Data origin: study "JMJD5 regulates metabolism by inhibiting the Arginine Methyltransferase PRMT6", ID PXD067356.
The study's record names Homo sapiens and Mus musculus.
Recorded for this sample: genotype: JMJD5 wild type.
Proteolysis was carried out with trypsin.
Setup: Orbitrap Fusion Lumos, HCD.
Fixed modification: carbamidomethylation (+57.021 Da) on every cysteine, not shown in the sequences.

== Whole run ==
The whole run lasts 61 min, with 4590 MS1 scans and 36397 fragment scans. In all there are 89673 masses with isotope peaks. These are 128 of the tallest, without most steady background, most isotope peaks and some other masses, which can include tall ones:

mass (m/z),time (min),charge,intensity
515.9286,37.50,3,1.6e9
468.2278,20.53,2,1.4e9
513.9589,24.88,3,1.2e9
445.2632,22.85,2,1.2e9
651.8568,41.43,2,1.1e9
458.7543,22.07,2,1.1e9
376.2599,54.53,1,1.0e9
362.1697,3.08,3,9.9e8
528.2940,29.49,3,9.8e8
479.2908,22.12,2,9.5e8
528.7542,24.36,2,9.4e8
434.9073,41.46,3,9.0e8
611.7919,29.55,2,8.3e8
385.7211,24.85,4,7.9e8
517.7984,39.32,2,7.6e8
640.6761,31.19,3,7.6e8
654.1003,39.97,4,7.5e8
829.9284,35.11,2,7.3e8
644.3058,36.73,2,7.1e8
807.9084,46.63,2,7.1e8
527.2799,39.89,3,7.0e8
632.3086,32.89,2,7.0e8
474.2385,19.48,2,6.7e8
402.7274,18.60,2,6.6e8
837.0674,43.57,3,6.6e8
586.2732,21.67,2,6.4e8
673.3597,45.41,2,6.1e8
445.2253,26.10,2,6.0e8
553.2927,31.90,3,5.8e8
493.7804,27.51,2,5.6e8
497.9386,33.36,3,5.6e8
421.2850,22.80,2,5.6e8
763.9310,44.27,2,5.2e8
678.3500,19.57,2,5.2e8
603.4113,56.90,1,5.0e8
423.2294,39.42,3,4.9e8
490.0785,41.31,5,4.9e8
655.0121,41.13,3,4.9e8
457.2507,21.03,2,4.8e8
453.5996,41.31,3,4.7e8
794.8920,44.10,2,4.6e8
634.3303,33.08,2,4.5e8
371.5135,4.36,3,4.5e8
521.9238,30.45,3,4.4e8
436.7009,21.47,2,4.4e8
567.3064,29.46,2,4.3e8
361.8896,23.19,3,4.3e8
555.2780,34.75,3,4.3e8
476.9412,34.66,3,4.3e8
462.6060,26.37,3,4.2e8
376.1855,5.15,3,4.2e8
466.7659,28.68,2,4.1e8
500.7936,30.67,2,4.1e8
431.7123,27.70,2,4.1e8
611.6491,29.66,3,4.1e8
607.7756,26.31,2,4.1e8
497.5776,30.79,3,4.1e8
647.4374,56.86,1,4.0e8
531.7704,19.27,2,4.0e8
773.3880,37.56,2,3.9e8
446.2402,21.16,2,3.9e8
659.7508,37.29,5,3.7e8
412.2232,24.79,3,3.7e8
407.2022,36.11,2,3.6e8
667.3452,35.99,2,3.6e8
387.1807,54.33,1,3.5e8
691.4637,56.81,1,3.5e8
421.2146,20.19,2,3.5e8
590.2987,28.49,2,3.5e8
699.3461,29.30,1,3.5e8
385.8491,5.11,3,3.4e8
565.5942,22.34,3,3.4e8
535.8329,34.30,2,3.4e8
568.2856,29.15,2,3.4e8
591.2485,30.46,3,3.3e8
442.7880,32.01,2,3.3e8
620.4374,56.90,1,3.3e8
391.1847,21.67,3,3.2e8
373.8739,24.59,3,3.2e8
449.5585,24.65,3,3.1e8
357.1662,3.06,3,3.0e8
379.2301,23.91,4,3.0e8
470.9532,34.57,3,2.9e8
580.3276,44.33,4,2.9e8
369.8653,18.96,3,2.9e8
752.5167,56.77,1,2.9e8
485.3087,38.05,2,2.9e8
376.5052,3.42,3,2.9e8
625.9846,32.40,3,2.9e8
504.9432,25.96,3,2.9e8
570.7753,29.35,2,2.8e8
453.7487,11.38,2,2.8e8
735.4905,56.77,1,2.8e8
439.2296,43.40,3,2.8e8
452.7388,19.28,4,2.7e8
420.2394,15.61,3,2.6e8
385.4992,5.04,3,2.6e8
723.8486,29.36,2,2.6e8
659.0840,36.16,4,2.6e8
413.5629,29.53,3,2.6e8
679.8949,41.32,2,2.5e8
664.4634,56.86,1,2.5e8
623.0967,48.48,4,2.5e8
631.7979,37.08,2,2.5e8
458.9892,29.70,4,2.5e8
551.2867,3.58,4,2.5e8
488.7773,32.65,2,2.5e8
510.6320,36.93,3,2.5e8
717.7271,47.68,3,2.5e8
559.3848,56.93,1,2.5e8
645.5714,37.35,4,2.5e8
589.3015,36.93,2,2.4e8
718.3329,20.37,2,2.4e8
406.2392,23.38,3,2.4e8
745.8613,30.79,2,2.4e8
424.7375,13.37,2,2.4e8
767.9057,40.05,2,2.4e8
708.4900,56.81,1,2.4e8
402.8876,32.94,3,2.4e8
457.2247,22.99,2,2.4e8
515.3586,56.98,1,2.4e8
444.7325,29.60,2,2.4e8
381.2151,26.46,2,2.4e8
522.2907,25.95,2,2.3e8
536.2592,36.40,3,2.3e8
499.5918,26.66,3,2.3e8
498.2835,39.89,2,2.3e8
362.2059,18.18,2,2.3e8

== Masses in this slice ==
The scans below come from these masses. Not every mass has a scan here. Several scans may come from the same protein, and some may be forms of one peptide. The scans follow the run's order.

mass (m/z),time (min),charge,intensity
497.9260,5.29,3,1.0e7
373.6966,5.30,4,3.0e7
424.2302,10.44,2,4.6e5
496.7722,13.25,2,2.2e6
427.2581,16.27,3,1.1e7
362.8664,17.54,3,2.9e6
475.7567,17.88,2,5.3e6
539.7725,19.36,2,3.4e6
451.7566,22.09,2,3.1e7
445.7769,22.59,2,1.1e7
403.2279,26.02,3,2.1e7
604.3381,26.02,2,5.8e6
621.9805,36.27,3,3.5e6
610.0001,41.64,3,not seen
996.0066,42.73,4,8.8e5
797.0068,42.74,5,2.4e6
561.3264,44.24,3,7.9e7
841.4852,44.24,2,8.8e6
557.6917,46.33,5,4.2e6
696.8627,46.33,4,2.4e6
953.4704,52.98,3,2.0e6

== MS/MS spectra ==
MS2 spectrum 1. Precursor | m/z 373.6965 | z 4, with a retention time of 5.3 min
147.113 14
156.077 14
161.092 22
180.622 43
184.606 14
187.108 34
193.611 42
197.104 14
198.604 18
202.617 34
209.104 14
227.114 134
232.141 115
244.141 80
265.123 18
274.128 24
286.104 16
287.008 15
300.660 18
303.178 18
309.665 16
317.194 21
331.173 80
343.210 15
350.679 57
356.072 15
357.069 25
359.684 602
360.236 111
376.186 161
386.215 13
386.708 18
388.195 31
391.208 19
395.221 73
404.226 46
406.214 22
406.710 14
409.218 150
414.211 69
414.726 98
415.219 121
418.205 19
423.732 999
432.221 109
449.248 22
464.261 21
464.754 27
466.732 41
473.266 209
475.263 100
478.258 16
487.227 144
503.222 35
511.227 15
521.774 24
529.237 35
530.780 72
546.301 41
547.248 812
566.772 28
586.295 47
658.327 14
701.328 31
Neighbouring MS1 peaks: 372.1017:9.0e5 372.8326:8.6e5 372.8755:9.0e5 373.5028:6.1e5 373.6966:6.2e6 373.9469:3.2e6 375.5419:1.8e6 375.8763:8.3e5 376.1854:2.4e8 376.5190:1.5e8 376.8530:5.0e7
Fragment annotation:
147.11	y1 +K
360.24	y3 +GR
180.62	y3^2
475.26	y4 +D
546.30	y5 +A
395.22	y7^2 +SR
423.73	y8^2 +G
473.27	y9^2 +V
530.78	y10^2 +D
244.14	b2 +SR
331.17	b3 +S
432.22	b4 +T
547.25	b5 +D
274.13	b5^2
566.77	b11^2
343.21	y3-NH3
386.22	y7-H2O^2
386.71	y7-NH3^2
414.73	y8-H2O^2
415.22	y8-NH3^2
464.26	y9-H2O^2
464.75	y9-NH3^2
521.77	y10-H2O^2
227.11	b2-NH3
414.21	b4-H2O
529.24	b5-H2O
265.12	b5-H2O^2
303.18	a3
404.23	a4
Best candidate: SRSTDVGSRADGRK
Conf.: 0.99
Protein: Centrosomal protein of 170 kDa (CEP170, Q5SW79)

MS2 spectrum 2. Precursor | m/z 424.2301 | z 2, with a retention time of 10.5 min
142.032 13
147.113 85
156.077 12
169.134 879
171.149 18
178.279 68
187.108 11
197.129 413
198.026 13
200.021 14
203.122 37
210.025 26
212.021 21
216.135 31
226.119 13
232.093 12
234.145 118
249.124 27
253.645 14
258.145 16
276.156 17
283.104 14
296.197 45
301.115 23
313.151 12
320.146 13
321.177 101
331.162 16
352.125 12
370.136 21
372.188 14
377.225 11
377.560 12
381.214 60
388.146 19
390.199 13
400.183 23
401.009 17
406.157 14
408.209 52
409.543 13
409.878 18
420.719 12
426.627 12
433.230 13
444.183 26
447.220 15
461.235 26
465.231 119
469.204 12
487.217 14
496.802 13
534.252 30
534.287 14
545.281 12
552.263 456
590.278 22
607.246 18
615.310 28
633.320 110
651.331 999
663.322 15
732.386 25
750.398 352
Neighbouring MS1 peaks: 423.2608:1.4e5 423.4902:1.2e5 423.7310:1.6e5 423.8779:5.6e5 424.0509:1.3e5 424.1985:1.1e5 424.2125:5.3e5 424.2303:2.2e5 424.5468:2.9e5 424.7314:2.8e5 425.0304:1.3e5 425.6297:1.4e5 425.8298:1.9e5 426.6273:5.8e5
Fragment annotation:
147.11	y1 +K
234.15	y2 +S
321.18	y3 +S
408.21	y4 +S
465.23	y5 +G
552.26	y6 +S
651.33	y7 +V
750.40	y8 +V
197.13	b2 +PV
296.20	b3 +V
216.14	y2-H2O
390.20	y4-H2O
447.22	y5-H2O
534.25	y6-H2O
633.32	y7-H2O
732.39	y8-H2O
169.13	a2
187.11	VS internal
232.09	SGS internal
331.16	VSGS internal
Best candidate: PVVSGSSSK
Conf.: 0.99
Protein: Centrosomal protein of 170 kDa (CEP170, Q5SW79)

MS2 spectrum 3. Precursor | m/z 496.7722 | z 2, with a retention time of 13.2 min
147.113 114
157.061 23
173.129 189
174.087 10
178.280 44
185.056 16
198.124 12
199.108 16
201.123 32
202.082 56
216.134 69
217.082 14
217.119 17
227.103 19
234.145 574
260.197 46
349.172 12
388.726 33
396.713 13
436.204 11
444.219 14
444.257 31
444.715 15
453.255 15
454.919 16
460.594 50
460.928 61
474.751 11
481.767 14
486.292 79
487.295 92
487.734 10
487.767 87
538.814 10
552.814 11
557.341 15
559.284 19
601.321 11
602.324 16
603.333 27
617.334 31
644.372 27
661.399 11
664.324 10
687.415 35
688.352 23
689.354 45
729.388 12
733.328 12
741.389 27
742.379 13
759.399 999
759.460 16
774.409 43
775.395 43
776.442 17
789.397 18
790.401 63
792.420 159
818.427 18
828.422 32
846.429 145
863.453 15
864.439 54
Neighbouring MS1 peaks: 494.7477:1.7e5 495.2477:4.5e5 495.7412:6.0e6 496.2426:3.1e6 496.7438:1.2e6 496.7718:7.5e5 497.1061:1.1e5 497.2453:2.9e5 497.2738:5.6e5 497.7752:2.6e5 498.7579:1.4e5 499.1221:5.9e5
Fragment annotation:
147.11	y1 +K
234.15	y2 +S
349.17	y3 +D
436.20	y4 +S
792.42	y7 +SRL
396.71	y7^2
453.26	y8^2 +I
201.12	b2 +SI
444.26	b4 +SR
557.34	b5 +L
644.37	b6 +S
759.40	b7 +D
846.43	b8 +S
216.13	y2-H2O
217.12	y2-NH3
774.41	y7-H2O
775.40	y7-NH3
741.39	b7-H2O
742.38	b7-NH3
828.42	b8-H2O
173.13	a2
487.77	precursor-H2O^2
Best candidate: SISRLSDSK
Conf.: 0.99
Protein: Centrosomal protein of 170 kDa (CEP170, Q5SW79)

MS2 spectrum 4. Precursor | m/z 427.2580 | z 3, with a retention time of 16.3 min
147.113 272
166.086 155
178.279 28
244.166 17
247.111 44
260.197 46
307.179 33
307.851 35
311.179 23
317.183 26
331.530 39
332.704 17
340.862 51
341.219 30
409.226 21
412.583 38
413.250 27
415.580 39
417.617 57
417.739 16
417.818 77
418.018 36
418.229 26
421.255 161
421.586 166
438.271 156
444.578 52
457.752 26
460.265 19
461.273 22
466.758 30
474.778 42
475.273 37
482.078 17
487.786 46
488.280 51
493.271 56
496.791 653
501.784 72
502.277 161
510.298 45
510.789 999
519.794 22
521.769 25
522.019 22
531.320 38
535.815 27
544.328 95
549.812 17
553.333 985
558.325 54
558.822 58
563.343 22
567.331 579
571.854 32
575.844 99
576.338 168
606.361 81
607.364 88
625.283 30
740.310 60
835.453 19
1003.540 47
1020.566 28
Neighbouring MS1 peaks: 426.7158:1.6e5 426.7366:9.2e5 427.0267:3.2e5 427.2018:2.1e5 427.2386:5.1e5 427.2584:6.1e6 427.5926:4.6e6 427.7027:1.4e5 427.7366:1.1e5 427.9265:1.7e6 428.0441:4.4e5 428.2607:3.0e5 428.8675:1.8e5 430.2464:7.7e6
Fragment annotation:
147.11	y1 +K
260.20	y2 +L
571.85	y10^2
332.70	b5^2
475.27	b8^2 +TSP
1020.57	b9 +A
510.79	b9^2
567.33	b10^2 +L
563.34	y10-NH3^2
835.45	b7-NH3
417.74	b7-H2O^2
418.23	b7-NH3^2
466.76	b8-NH3^2
1003.54	b9-NH3
501.78	b9-H2O^2
502.28	b9-NH3^2
558.33	b10-H2O^2
558.82	b10-NH3^2
421.26	precursor-H2O^3
421.59	precursor-NH3^3
Best candidate: HTRLRTSPALK
Conf.: 0.95
Protein: Centrosomal protein of 170 kDa (CEP170, Q5SW79)

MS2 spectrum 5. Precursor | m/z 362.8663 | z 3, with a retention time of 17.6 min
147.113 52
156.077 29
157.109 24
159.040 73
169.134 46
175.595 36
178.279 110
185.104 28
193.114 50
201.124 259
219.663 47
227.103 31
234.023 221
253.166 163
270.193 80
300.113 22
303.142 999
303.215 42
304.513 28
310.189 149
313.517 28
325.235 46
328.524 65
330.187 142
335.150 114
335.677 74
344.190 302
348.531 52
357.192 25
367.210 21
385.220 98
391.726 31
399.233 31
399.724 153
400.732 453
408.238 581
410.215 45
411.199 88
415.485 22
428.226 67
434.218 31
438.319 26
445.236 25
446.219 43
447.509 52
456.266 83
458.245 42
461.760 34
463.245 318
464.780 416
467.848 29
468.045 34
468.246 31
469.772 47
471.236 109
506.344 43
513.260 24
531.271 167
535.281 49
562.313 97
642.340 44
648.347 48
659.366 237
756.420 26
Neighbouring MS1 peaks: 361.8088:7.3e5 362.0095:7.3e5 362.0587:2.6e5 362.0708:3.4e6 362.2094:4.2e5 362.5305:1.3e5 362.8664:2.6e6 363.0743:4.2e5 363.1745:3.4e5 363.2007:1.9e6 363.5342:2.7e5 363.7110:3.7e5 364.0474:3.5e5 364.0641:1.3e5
Fragment annotation:
147.11	y1 +K
303.22	y2 +R
463.25	y3 +C
562.31	y4 +V
659.37	y5 +P
330.19	y5^2
408.24	y6^2 +R
464.78	y7^2 +I
310.19	y7^3
159.04	b1 +(+43.01)-D
428.23	b3 +IR
445.24	y3-H2O
446.22	y3-NH3
642.34	y5-NH3
399.72	y6-NH3^2
456.27	y7-NH3^2
410.22	b3-H2O
411.20	b3-NH3
357.19	precursor-NH3^3
513.26	RPVC internal
Best candidate: (+43.01)-DIRPVCRK
Conf.: 0.90
Protein: ATP-dependent RNA helicase DDX39A (DDX39A, O00148)

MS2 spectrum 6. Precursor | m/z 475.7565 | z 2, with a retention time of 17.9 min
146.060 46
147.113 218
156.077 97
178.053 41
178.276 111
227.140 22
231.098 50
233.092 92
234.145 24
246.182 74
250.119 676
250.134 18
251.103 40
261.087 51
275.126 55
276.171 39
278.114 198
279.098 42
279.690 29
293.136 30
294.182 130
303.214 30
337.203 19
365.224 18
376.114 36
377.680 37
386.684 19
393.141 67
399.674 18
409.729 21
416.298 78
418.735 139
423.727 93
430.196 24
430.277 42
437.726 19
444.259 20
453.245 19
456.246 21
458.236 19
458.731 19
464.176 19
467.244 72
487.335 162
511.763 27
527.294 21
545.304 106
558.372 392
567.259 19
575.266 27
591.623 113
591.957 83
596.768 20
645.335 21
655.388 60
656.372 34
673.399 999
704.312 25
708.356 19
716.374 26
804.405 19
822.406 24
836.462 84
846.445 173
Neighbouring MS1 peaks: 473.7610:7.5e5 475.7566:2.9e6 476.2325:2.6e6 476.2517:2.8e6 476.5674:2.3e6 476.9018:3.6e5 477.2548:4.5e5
Fragment annotation:
147.11	y1 +K
303.21	y2 +R
416.30	y3 +L
487.34	y4 +A
558.37	y5 +A
279.69	y5^2
673.40	y6 +D
337.20	y6^2
836.46	y7 +Y
418.74	y7^2
278.11	b2 +NY
393.14	b3 +D
464.18	b4 +A
804.41	b7 +ALR
655.39	y6-H2O
656.37	y6-NH3
409.73	y7-H2O^2
261.09	b2-NH3
376.11	b3-NH3
250.12	a2
467.24	precursor-NH3^2
251.10	YD-CO internal
279.10	YD internal
Best candidate: NYDAALRK
Conf.: 0.99
Protein: U3 small nucleolar RNA-associated protein 4 homolog (UTP4, Q969X6)

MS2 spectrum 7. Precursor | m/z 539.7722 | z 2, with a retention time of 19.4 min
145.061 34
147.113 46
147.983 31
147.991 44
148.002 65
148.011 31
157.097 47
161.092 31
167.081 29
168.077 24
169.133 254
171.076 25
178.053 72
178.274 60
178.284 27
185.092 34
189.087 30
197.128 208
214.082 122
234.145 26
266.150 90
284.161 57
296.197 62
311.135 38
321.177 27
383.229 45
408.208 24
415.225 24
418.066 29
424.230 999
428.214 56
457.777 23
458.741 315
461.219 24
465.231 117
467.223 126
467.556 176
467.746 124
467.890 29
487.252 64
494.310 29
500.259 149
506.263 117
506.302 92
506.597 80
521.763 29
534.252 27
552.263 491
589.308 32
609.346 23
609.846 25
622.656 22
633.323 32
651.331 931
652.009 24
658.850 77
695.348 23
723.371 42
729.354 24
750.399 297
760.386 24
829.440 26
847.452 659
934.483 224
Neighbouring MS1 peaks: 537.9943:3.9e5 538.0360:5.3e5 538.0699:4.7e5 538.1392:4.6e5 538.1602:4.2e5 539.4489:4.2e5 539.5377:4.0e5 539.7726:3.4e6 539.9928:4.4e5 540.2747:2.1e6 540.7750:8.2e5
Against scan 2, this peptide measures about 231.08 Da heavier. The peaks in common include scan 2's y1, y2, y3, y4, y5, y6, y7 and y8. Moved by the same mass: that scan's b2 to 428.21 (b4 here).
Fragment annotation:
147.11	y1 +K
234.15	y2 +S
321.18	y3 +S
408.21	y4 +S
465.23	y5 +G
552.26	y6 +S
651.33	y7 +V
750.40	y8 +V
847.45	y9 +P
424.23	y9^2
934.48	y10 +S
467.75	y10^2
145.06	b1 +(+43.01)-T
428.21	b4 +SPV
534.25	y6-H2O
633.32	y7-H2O
829.44	y9-H2O
415.23	y9-H2O^2
458.74	y10-H2O^2
214.08	b2-H2O
311.14	b3-H2O
157.10	SP-CO internal
167.08	SP-H2O internal
169.13	PV-CO internal
185.09	SP internal
197.13	PV internal
266.15	SPV-H2O internal
284.16	SPV internal
296.20	PVV internal
383.23	SPVV internal
Best candidate: (+43.01)-TSPVVSGSSSK
Conf.: 0.85
Protein: Centrosomal protein of 170 kDa (CEP170, Q5SW79)

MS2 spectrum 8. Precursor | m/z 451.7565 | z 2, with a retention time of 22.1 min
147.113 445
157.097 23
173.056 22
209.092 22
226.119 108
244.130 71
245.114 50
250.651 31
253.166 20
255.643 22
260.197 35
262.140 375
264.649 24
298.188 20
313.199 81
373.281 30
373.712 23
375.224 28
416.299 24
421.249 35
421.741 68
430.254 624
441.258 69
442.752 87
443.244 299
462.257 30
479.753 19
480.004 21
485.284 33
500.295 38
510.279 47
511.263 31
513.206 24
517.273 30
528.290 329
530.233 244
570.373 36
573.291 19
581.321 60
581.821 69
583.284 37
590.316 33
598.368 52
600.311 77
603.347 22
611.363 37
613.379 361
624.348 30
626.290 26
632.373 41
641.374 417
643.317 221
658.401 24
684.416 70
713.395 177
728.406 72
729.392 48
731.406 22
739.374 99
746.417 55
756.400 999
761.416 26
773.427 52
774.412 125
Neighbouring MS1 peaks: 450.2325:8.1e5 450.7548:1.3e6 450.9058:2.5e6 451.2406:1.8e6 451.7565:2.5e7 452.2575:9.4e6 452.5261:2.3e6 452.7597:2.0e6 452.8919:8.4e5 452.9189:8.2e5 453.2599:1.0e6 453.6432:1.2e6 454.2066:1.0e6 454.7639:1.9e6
Fragment annotation:
147.11	y1 +K
262.14	y2 +D
375.22	y3 +I
462.26	y4 +S
590.32	y5 +Q
746.42	y6 +R
373.71	y6^2
157.10	b1 +(+43.01)-I
313.20	b2 +R
441.26	b3 +Q
528.29	b4 +S
264.65	b4^2
641.37	b5 +I
756.40	b6 +D
244.13	y2-H2O
245.11	y2-NH3
573.29	y5-NH3
728.41	y6-H2O
729.39	y6-NH3
510.28	b4-H2O
511.26	b4-NH3
255.64	b4-H2O^2
624.35	b5-NH3
739.37	b6-NH3
500.30	a4
613.38	a5
442.75	precursor-H2O^2
443.24	precursor-NH3^2
485.28	RQSI internal
Best candidate: (+43.01)-IRQSIDK
Conf.: 0.90
Protein: Centrosomal protein of 170 kDa (CEP170, Q5SW79) (or a close relative)

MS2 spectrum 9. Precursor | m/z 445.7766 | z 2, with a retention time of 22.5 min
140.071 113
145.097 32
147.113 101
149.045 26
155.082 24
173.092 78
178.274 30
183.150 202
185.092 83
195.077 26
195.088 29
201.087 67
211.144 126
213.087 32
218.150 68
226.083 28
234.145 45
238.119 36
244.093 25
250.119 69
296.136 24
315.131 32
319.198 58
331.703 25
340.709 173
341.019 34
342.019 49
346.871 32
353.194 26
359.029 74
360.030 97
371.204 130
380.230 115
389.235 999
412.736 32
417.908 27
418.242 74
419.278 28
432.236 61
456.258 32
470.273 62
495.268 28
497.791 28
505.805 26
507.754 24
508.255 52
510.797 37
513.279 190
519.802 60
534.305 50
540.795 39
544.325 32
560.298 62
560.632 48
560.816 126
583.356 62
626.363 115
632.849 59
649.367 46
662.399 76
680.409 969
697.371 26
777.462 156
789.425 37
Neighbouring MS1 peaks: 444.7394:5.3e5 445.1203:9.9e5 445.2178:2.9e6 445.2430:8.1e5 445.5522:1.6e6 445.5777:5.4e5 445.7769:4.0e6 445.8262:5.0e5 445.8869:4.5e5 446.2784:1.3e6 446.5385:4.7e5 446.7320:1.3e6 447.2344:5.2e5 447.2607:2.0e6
Fragment annotation:
147.11	y1 +K
234.15	y2 +S
371.20	y3 +H
470.27	y4 +V
583.36	y5 +L
680.41	y6 +P
340.71	y6^2
777.46	y7 +P
389.24	y7^2
211.14	b2 +IP
353.19	y3-H2O
662.40	y6-H2O
331.70	y6-H2O^2
380.23	y7-H2O^2
183.15	a2
534.31	PLVHS internal
544.33	PPLVH internal
Best candidate: IPPLVHSK
Conf.: 0.99
Protein: Centrosomal protein of 170 kDa (CEP170, Q5SW79) (or a close relative)
Likely co-fragmented peptide: ETAENYLGHTAK, charge 3, m/z 445.22; its peaks: y2 218.15, y3 319.20, y4 456.26, y5 513.28, y6 626.36, y7 789.43

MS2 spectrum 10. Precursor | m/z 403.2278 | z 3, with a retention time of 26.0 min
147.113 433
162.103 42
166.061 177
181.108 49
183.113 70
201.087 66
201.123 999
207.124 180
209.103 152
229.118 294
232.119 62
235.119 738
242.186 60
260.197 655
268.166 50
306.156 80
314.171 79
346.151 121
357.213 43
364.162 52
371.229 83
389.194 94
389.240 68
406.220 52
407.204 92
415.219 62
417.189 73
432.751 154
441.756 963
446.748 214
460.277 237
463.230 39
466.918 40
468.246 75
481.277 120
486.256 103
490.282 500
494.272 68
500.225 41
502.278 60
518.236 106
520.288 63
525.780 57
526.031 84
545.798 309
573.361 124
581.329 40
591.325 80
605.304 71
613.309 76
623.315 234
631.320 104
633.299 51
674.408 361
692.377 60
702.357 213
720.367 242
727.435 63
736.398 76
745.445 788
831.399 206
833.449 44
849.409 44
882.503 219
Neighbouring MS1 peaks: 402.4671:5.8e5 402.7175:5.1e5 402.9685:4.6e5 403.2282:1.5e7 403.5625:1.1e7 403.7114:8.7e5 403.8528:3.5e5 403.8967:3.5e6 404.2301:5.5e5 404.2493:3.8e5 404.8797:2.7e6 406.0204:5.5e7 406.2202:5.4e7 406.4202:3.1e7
Fragment annotation:
147.11	y1 +K
260.20	y2 +I
389.24	y3 +E
460.28	y4 +A
573.36	y5 +I
674.41	y6 +T
745.45	y7 +A
882.50	y8 +H
441.76	y8^2
490.28	y9^2 +P
229.12	b2 +VE
463.23	b4 +PH
232.12	b4^2
242.19	y2-H2O
371.23	y3-H2O
727.44	y7-H2O
432.75	y8-H2O^2
481.28	y9-H2O^2
545.80	y10-H2O^2
201.12	a2
181.11	HA-CO internal
201.09	AE internal
207.12	PH-CO internal
209.10	HA internal
235.12	PH internal
306.16	PHA internal
314.17	IAE internal
346.15	EPH-H2O internal
357.21	ATIA internal
364.16	EPH internal
407.20	PHAT internal
415.22	TIAE internal
520.29	PHATI internal
591.33	PHATIA internal
Best candidate: VEPHATIAEIK
Conf.: 0.99
Protein: Very-long-chain enoyl-CoA reductase (TECR, Q9NZ01)

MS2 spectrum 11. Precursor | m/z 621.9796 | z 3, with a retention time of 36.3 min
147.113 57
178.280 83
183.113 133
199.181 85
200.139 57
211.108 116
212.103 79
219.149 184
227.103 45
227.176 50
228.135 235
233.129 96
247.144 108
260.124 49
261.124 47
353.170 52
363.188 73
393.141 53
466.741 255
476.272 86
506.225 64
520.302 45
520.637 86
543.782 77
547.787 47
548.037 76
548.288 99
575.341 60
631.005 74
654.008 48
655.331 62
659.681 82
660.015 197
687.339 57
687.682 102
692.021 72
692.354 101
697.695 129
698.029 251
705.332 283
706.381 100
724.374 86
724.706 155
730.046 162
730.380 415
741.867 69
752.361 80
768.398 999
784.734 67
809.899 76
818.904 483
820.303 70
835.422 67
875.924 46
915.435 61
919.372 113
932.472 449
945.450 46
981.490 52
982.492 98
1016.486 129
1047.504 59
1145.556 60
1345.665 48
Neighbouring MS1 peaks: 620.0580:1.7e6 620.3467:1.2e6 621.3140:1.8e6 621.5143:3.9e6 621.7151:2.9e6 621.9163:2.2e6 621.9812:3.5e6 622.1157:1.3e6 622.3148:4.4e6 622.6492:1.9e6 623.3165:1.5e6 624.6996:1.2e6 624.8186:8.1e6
Fragment annotation:
147.11	y1 +K
363.19	y3 +SE
476.27	y4 +L
575.34	y5 +V
706.38	y6 +M
835.42	y7 +E
1047.50	y9 +DP
1345.67	y12 +GQL
741.87	y13^2 +H
818.90	y15^2 +PG
875.92	y16^2 +N
228.14	b2 +LN
809.90	y15-H2O^2
211.11	b2-NH3
915.44	b9-NH3
200.14	a2
932.47	precursor^2
Best candidate: LNPGHGQLDPEMVLSEK
Conf.: 0.99
Protein: Zinc finger protein 839 (ZNF839, A8K0R7)

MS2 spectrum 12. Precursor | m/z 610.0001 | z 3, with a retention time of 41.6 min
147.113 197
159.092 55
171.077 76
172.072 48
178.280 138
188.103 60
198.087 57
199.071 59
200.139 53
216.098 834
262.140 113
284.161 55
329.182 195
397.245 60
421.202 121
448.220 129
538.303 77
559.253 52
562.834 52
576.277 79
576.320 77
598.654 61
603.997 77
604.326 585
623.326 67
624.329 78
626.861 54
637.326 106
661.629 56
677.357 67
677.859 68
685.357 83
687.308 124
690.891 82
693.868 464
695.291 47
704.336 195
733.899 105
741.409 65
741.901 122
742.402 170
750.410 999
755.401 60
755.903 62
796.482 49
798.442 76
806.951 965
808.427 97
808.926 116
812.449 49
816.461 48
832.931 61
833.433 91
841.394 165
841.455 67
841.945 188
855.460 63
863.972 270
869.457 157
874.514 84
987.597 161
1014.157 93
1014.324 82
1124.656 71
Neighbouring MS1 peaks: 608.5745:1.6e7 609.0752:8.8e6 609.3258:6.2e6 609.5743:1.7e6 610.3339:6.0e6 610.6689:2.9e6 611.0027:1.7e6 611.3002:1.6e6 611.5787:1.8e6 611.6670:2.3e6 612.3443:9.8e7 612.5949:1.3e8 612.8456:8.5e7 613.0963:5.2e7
Fragment annotation:
147.11	y1 +K
262.14	y2 +D
448.22	y3 +W
576.28	y4 +Q
704.34	y5 +Q
841.39	y6 +H
421.20	y6^2
637.33	y9^2 +RYL
693.87	y10^2 +L
750.41	y11^2 +L
806.95	y12^2 +I
538.30	y12^3
863.97	y13^2 +N
576.32	y13^3
216.10	b2 +TN
329.18	b3 +I
874.51	b7
987.60	b8 +L
1124.66	b9 +H
562.83	b9^2
626.86	b10^2 +Q
690.89	b11^2 +Q
559.25	y4-NH3
687.31	y5-NH3
685.36	y10-NH3^2
741.41	y11-H2O^2
741.90	y11-NH3^2
798.44	y12-NH3^2
855.46	y13-NH3^2
198.09	b2-H2O
199.07	b2-NH3
832.93	b13-NH3^2
188.10	a2
604.00	precursor-H2O^3
604.33	precursor-NH3^3
159.09	immonium W
742.40	y11-NH3^2 iso1
833.43	b13-NH3^2 iso1
Best candidate: TNILLRYLHQQWDK
Conf.: 0.99
Protein: DET1- and DDB1-associated protein 1 (DDA1, Q9BW61)

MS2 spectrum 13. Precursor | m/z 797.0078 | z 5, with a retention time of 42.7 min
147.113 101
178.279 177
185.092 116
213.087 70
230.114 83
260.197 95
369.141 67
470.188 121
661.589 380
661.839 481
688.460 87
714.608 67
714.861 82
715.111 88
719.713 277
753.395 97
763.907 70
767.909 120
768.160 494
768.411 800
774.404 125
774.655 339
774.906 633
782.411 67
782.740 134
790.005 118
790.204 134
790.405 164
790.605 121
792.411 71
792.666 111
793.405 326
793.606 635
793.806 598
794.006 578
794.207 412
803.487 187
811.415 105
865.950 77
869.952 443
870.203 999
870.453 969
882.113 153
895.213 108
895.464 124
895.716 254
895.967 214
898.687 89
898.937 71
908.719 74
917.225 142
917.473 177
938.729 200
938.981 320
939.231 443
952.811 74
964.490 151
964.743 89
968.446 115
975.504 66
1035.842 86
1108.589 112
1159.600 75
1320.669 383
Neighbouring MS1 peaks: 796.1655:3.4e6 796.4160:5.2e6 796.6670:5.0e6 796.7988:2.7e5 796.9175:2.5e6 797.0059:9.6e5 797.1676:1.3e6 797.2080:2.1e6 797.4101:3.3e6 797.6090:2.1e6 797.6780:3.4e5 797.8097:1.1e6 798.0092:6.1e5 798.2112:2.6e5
Fragment annotation:
147.11	y1 +K
260.20	y2 +L
688.46	y6
803.49	y7 +D
1108.59	y10 +SSM
1320.67	y12 +PD
1159.60	y32^3
230.11	b2 +QT
782.74	b22^3
213.09	b2-NH3
793.41	precursor-H2O^5
793.61	precursor-NH3^5
793.81	precursor-NH3^5 iso1
794.01	precursor-NH3^5 iso2
794.21	precursor-NH3^5 iso3
Best candidate: QTSSTPSSLALTSASRIRERSESLDPDSSMDTTLILK
Conf.: 0.90
Protein: Centrosomal protein of 170 kDa (CEP170, Q5SW79)

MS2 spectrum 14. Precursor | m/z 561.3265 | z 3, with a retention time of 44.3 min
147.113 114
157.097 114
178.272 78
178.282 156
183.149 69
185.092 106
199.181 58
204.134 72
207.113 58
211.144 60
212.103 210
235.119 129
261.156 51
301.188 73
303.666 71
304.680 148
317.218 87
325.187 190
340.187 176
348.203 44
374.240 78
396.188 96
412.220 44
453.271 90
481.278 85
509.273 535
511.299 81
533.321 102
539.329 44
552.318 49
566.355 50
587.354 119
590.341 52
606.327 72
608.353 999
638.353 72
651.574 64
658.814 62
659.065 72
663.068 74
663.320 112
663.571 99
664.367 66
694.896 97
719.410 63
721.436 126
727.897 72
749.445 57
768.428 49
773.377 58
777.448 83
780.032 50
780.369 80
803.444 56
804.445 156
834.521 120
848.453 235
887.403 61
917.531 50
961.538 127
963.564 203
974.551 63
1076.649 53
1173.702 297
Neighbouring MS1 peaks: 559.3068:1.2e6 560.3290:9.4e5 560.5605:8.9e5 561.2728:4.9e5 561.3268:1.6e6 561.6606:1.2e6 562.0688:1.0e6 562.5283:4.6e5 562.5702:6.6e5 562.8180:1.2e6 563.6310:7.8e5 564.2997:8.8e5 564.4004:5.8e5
Fragment annotation:
147.11	y1 +K
261.16	y2 +N
374.24	y3 +I
511.30	y4 +H
608.35	y5 +P
304.68	y5^2
721.44	y6 +I
834.52	y7 +L
963.56	y8 +E
1076.65	y9 +I
1173.70	y10 +P
587.35	y10^2
749.45	y13^2 +PNI
185.09	b2 +PS
396.19	b4 +PN
509.27	b5 +I
606.33	b6 +P
719.41	b7 +I
848.45	b8 +E
961.54	b9 +L
768.43	b14^2
157.10	a2
481.28	a5
183.15	IP-CO internal
211.14	IP internal
212.10	PN internal
235.12	PH internal
325.19	PNI internal
340.19	PIE internal
348.20	IPH internal
412.22	SPNI internal
453.27	IPIE internal
566.36	PIELI internal
664.37	PNIPIE internal
Best candidate: PSPNIPIELIPHINK
Conf.: 0.99
Protein: Centrosomal protein of 170 kDa (CEP170, Q5SW79)

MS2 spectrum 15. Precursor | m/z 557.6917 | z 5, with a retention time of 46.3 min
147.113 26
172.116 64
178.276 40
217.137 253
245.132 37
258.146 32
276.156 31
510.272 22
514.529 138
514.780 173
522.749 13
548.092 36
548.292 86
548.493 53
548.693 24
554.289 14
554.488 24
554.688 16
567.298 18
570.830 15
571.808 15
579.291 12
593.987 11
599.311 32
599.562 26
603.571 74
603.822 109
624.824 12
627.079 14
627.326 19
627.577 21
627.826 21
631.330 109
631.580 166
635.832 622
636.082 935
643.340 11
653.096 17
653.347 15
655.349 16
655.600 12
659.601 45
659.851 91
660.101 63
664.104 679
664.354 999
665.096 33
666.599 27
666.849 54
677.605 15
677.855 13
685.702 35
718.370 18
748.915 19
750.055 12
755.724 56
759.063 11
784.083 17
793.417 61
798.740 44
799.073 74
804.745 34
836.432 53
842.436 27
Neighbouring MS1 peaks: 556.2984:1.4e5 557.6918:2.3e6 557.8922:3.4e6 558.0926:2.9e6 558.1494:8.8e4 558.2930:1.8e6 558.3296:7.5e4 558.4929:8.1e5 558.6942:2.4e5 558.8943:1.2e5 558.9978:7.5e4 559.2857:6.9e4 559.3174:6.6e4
Fragment annotation:
147.11	y1 +K
276.16	y2 +E
510.27	y4 +PH
570.83	y9^2
748.92	y12^2 +VQE
685.70	y16^3
245.13	b2 +ML
759.06	b18^3
258.15	y2-H2O
217.14	a2
554.29	precursor-NH3^5
554.49	precursor-NH3^5 iso1
554.69	precursor-NH3^5 iso2
Best candidate: MLEQLDMRRDVQEIFRLTPHEK
Conf.: 0.90
Protein: ATP-dependent RNA helicase DDX39A (DDX39A, O00148)

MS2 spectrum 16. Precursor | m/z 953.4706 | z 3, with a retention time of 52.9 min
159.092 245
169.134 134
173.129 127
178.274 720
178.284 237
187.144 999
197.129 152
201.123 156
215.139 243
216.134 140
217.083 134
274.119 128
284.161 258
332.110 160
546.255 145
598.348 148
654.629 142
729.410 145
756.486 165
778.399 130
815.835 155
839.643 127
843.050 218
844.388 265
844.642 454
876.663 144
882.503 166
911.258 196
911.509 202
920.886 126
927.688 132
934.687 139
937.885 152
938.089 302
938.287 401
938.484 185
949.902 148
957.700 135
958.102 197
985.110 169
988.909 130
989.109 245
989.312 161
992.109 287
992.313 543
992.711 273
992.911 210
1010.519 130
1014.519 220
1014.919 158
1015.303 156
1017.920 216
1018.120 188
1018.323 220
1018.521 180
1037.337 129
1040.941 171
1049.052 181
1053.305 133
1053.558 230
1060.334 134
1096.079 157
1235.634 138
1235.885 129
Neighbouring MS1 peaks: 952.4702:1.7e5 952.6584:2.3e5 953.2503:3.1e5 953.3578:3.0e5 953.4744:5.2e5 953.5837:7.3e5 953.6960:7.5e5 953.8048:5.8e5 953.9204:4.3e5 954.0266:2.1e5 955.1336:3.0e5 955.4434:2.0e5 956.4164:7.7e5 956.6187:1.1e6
Fragment annotation: none made
Best candidate: unknown

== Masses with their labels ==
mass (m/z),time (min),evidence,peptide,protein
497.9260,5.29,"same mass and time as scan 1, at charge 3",SRSTDVGSRADGRK,CEP170
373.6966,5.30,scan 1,SRSTDVGSRADGRK,CEP170
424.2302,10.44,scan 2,PVVSGSSSK,CEP170
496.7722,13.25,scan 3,SISRLSDSK,CEP170
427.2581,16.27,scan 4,HTRLRTSPALK,CEP170
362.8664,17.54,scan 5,(+43.01)-DIRPVCRK,DDX39A
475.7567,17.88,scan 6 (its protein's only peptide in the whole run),NYDAALRK,UTP4 (rests on one peptide)
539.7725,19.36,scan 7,(+43.01)-TSPVVSGSSSK,CEP170
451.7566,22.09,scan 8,(+43.01)-IRQSIDK,CEP170 (or a close relative)
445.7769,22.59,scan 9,IPPLVHSK,CEP170 (or a close relative)
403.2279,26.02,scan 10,VEPHATIAEIK,TECR
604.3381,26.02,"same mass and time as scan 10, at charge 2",VEPHATIAEIK,TECR
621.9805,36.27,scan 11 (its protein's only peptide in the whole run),LNPGHGQLDPEMVLSEK,ZNF839 (rests on one peptide)
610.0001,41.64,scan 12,TNILLRYLHQQWDK,DDA1
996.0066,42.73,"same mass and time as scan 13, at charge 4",QTSSTPSSLALTSASRIRERSESLDPDSSMDTTLILK,CEP170
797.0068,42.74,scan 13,QTSSTPSSLALTSASRIRERSESLDPDSSMDTTLILK,CEP170
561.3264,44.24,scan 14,PSPNIPIELIPHINK,CEP170
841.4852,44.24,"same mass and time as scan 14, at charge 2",PSPNIPIELIPHINK,CEP170
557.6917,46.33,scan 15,MLEQLDMRRDVQEIFRLTPHEK,DDX39A
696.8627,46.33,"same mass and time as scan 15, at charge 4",MLEQLDMRRDVQEIFRLTPHEK,DDX39A
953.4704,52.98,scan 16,no label,-

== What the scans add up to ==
- Scans 1, 2, 3, 4, 7, 8, 9, 13 and 14: 9 peptides of Centrosomal protein of 170 kDa (CEP170, Q5SW79). These scans cover residues 844-895, 994-1007, 1078-1088, 1205-1213, 1254-1264, 1368-1375 and 1428-1434 of its 1584 residues. 2 of the peptides could also come from a close relative.
- Scans 5 and 15: 2 peptides of ATP-dependent RNA helicase DDX39A (DDX39A, O00148). These scans cover residues 200-221 and 233-240 of its 427 residues.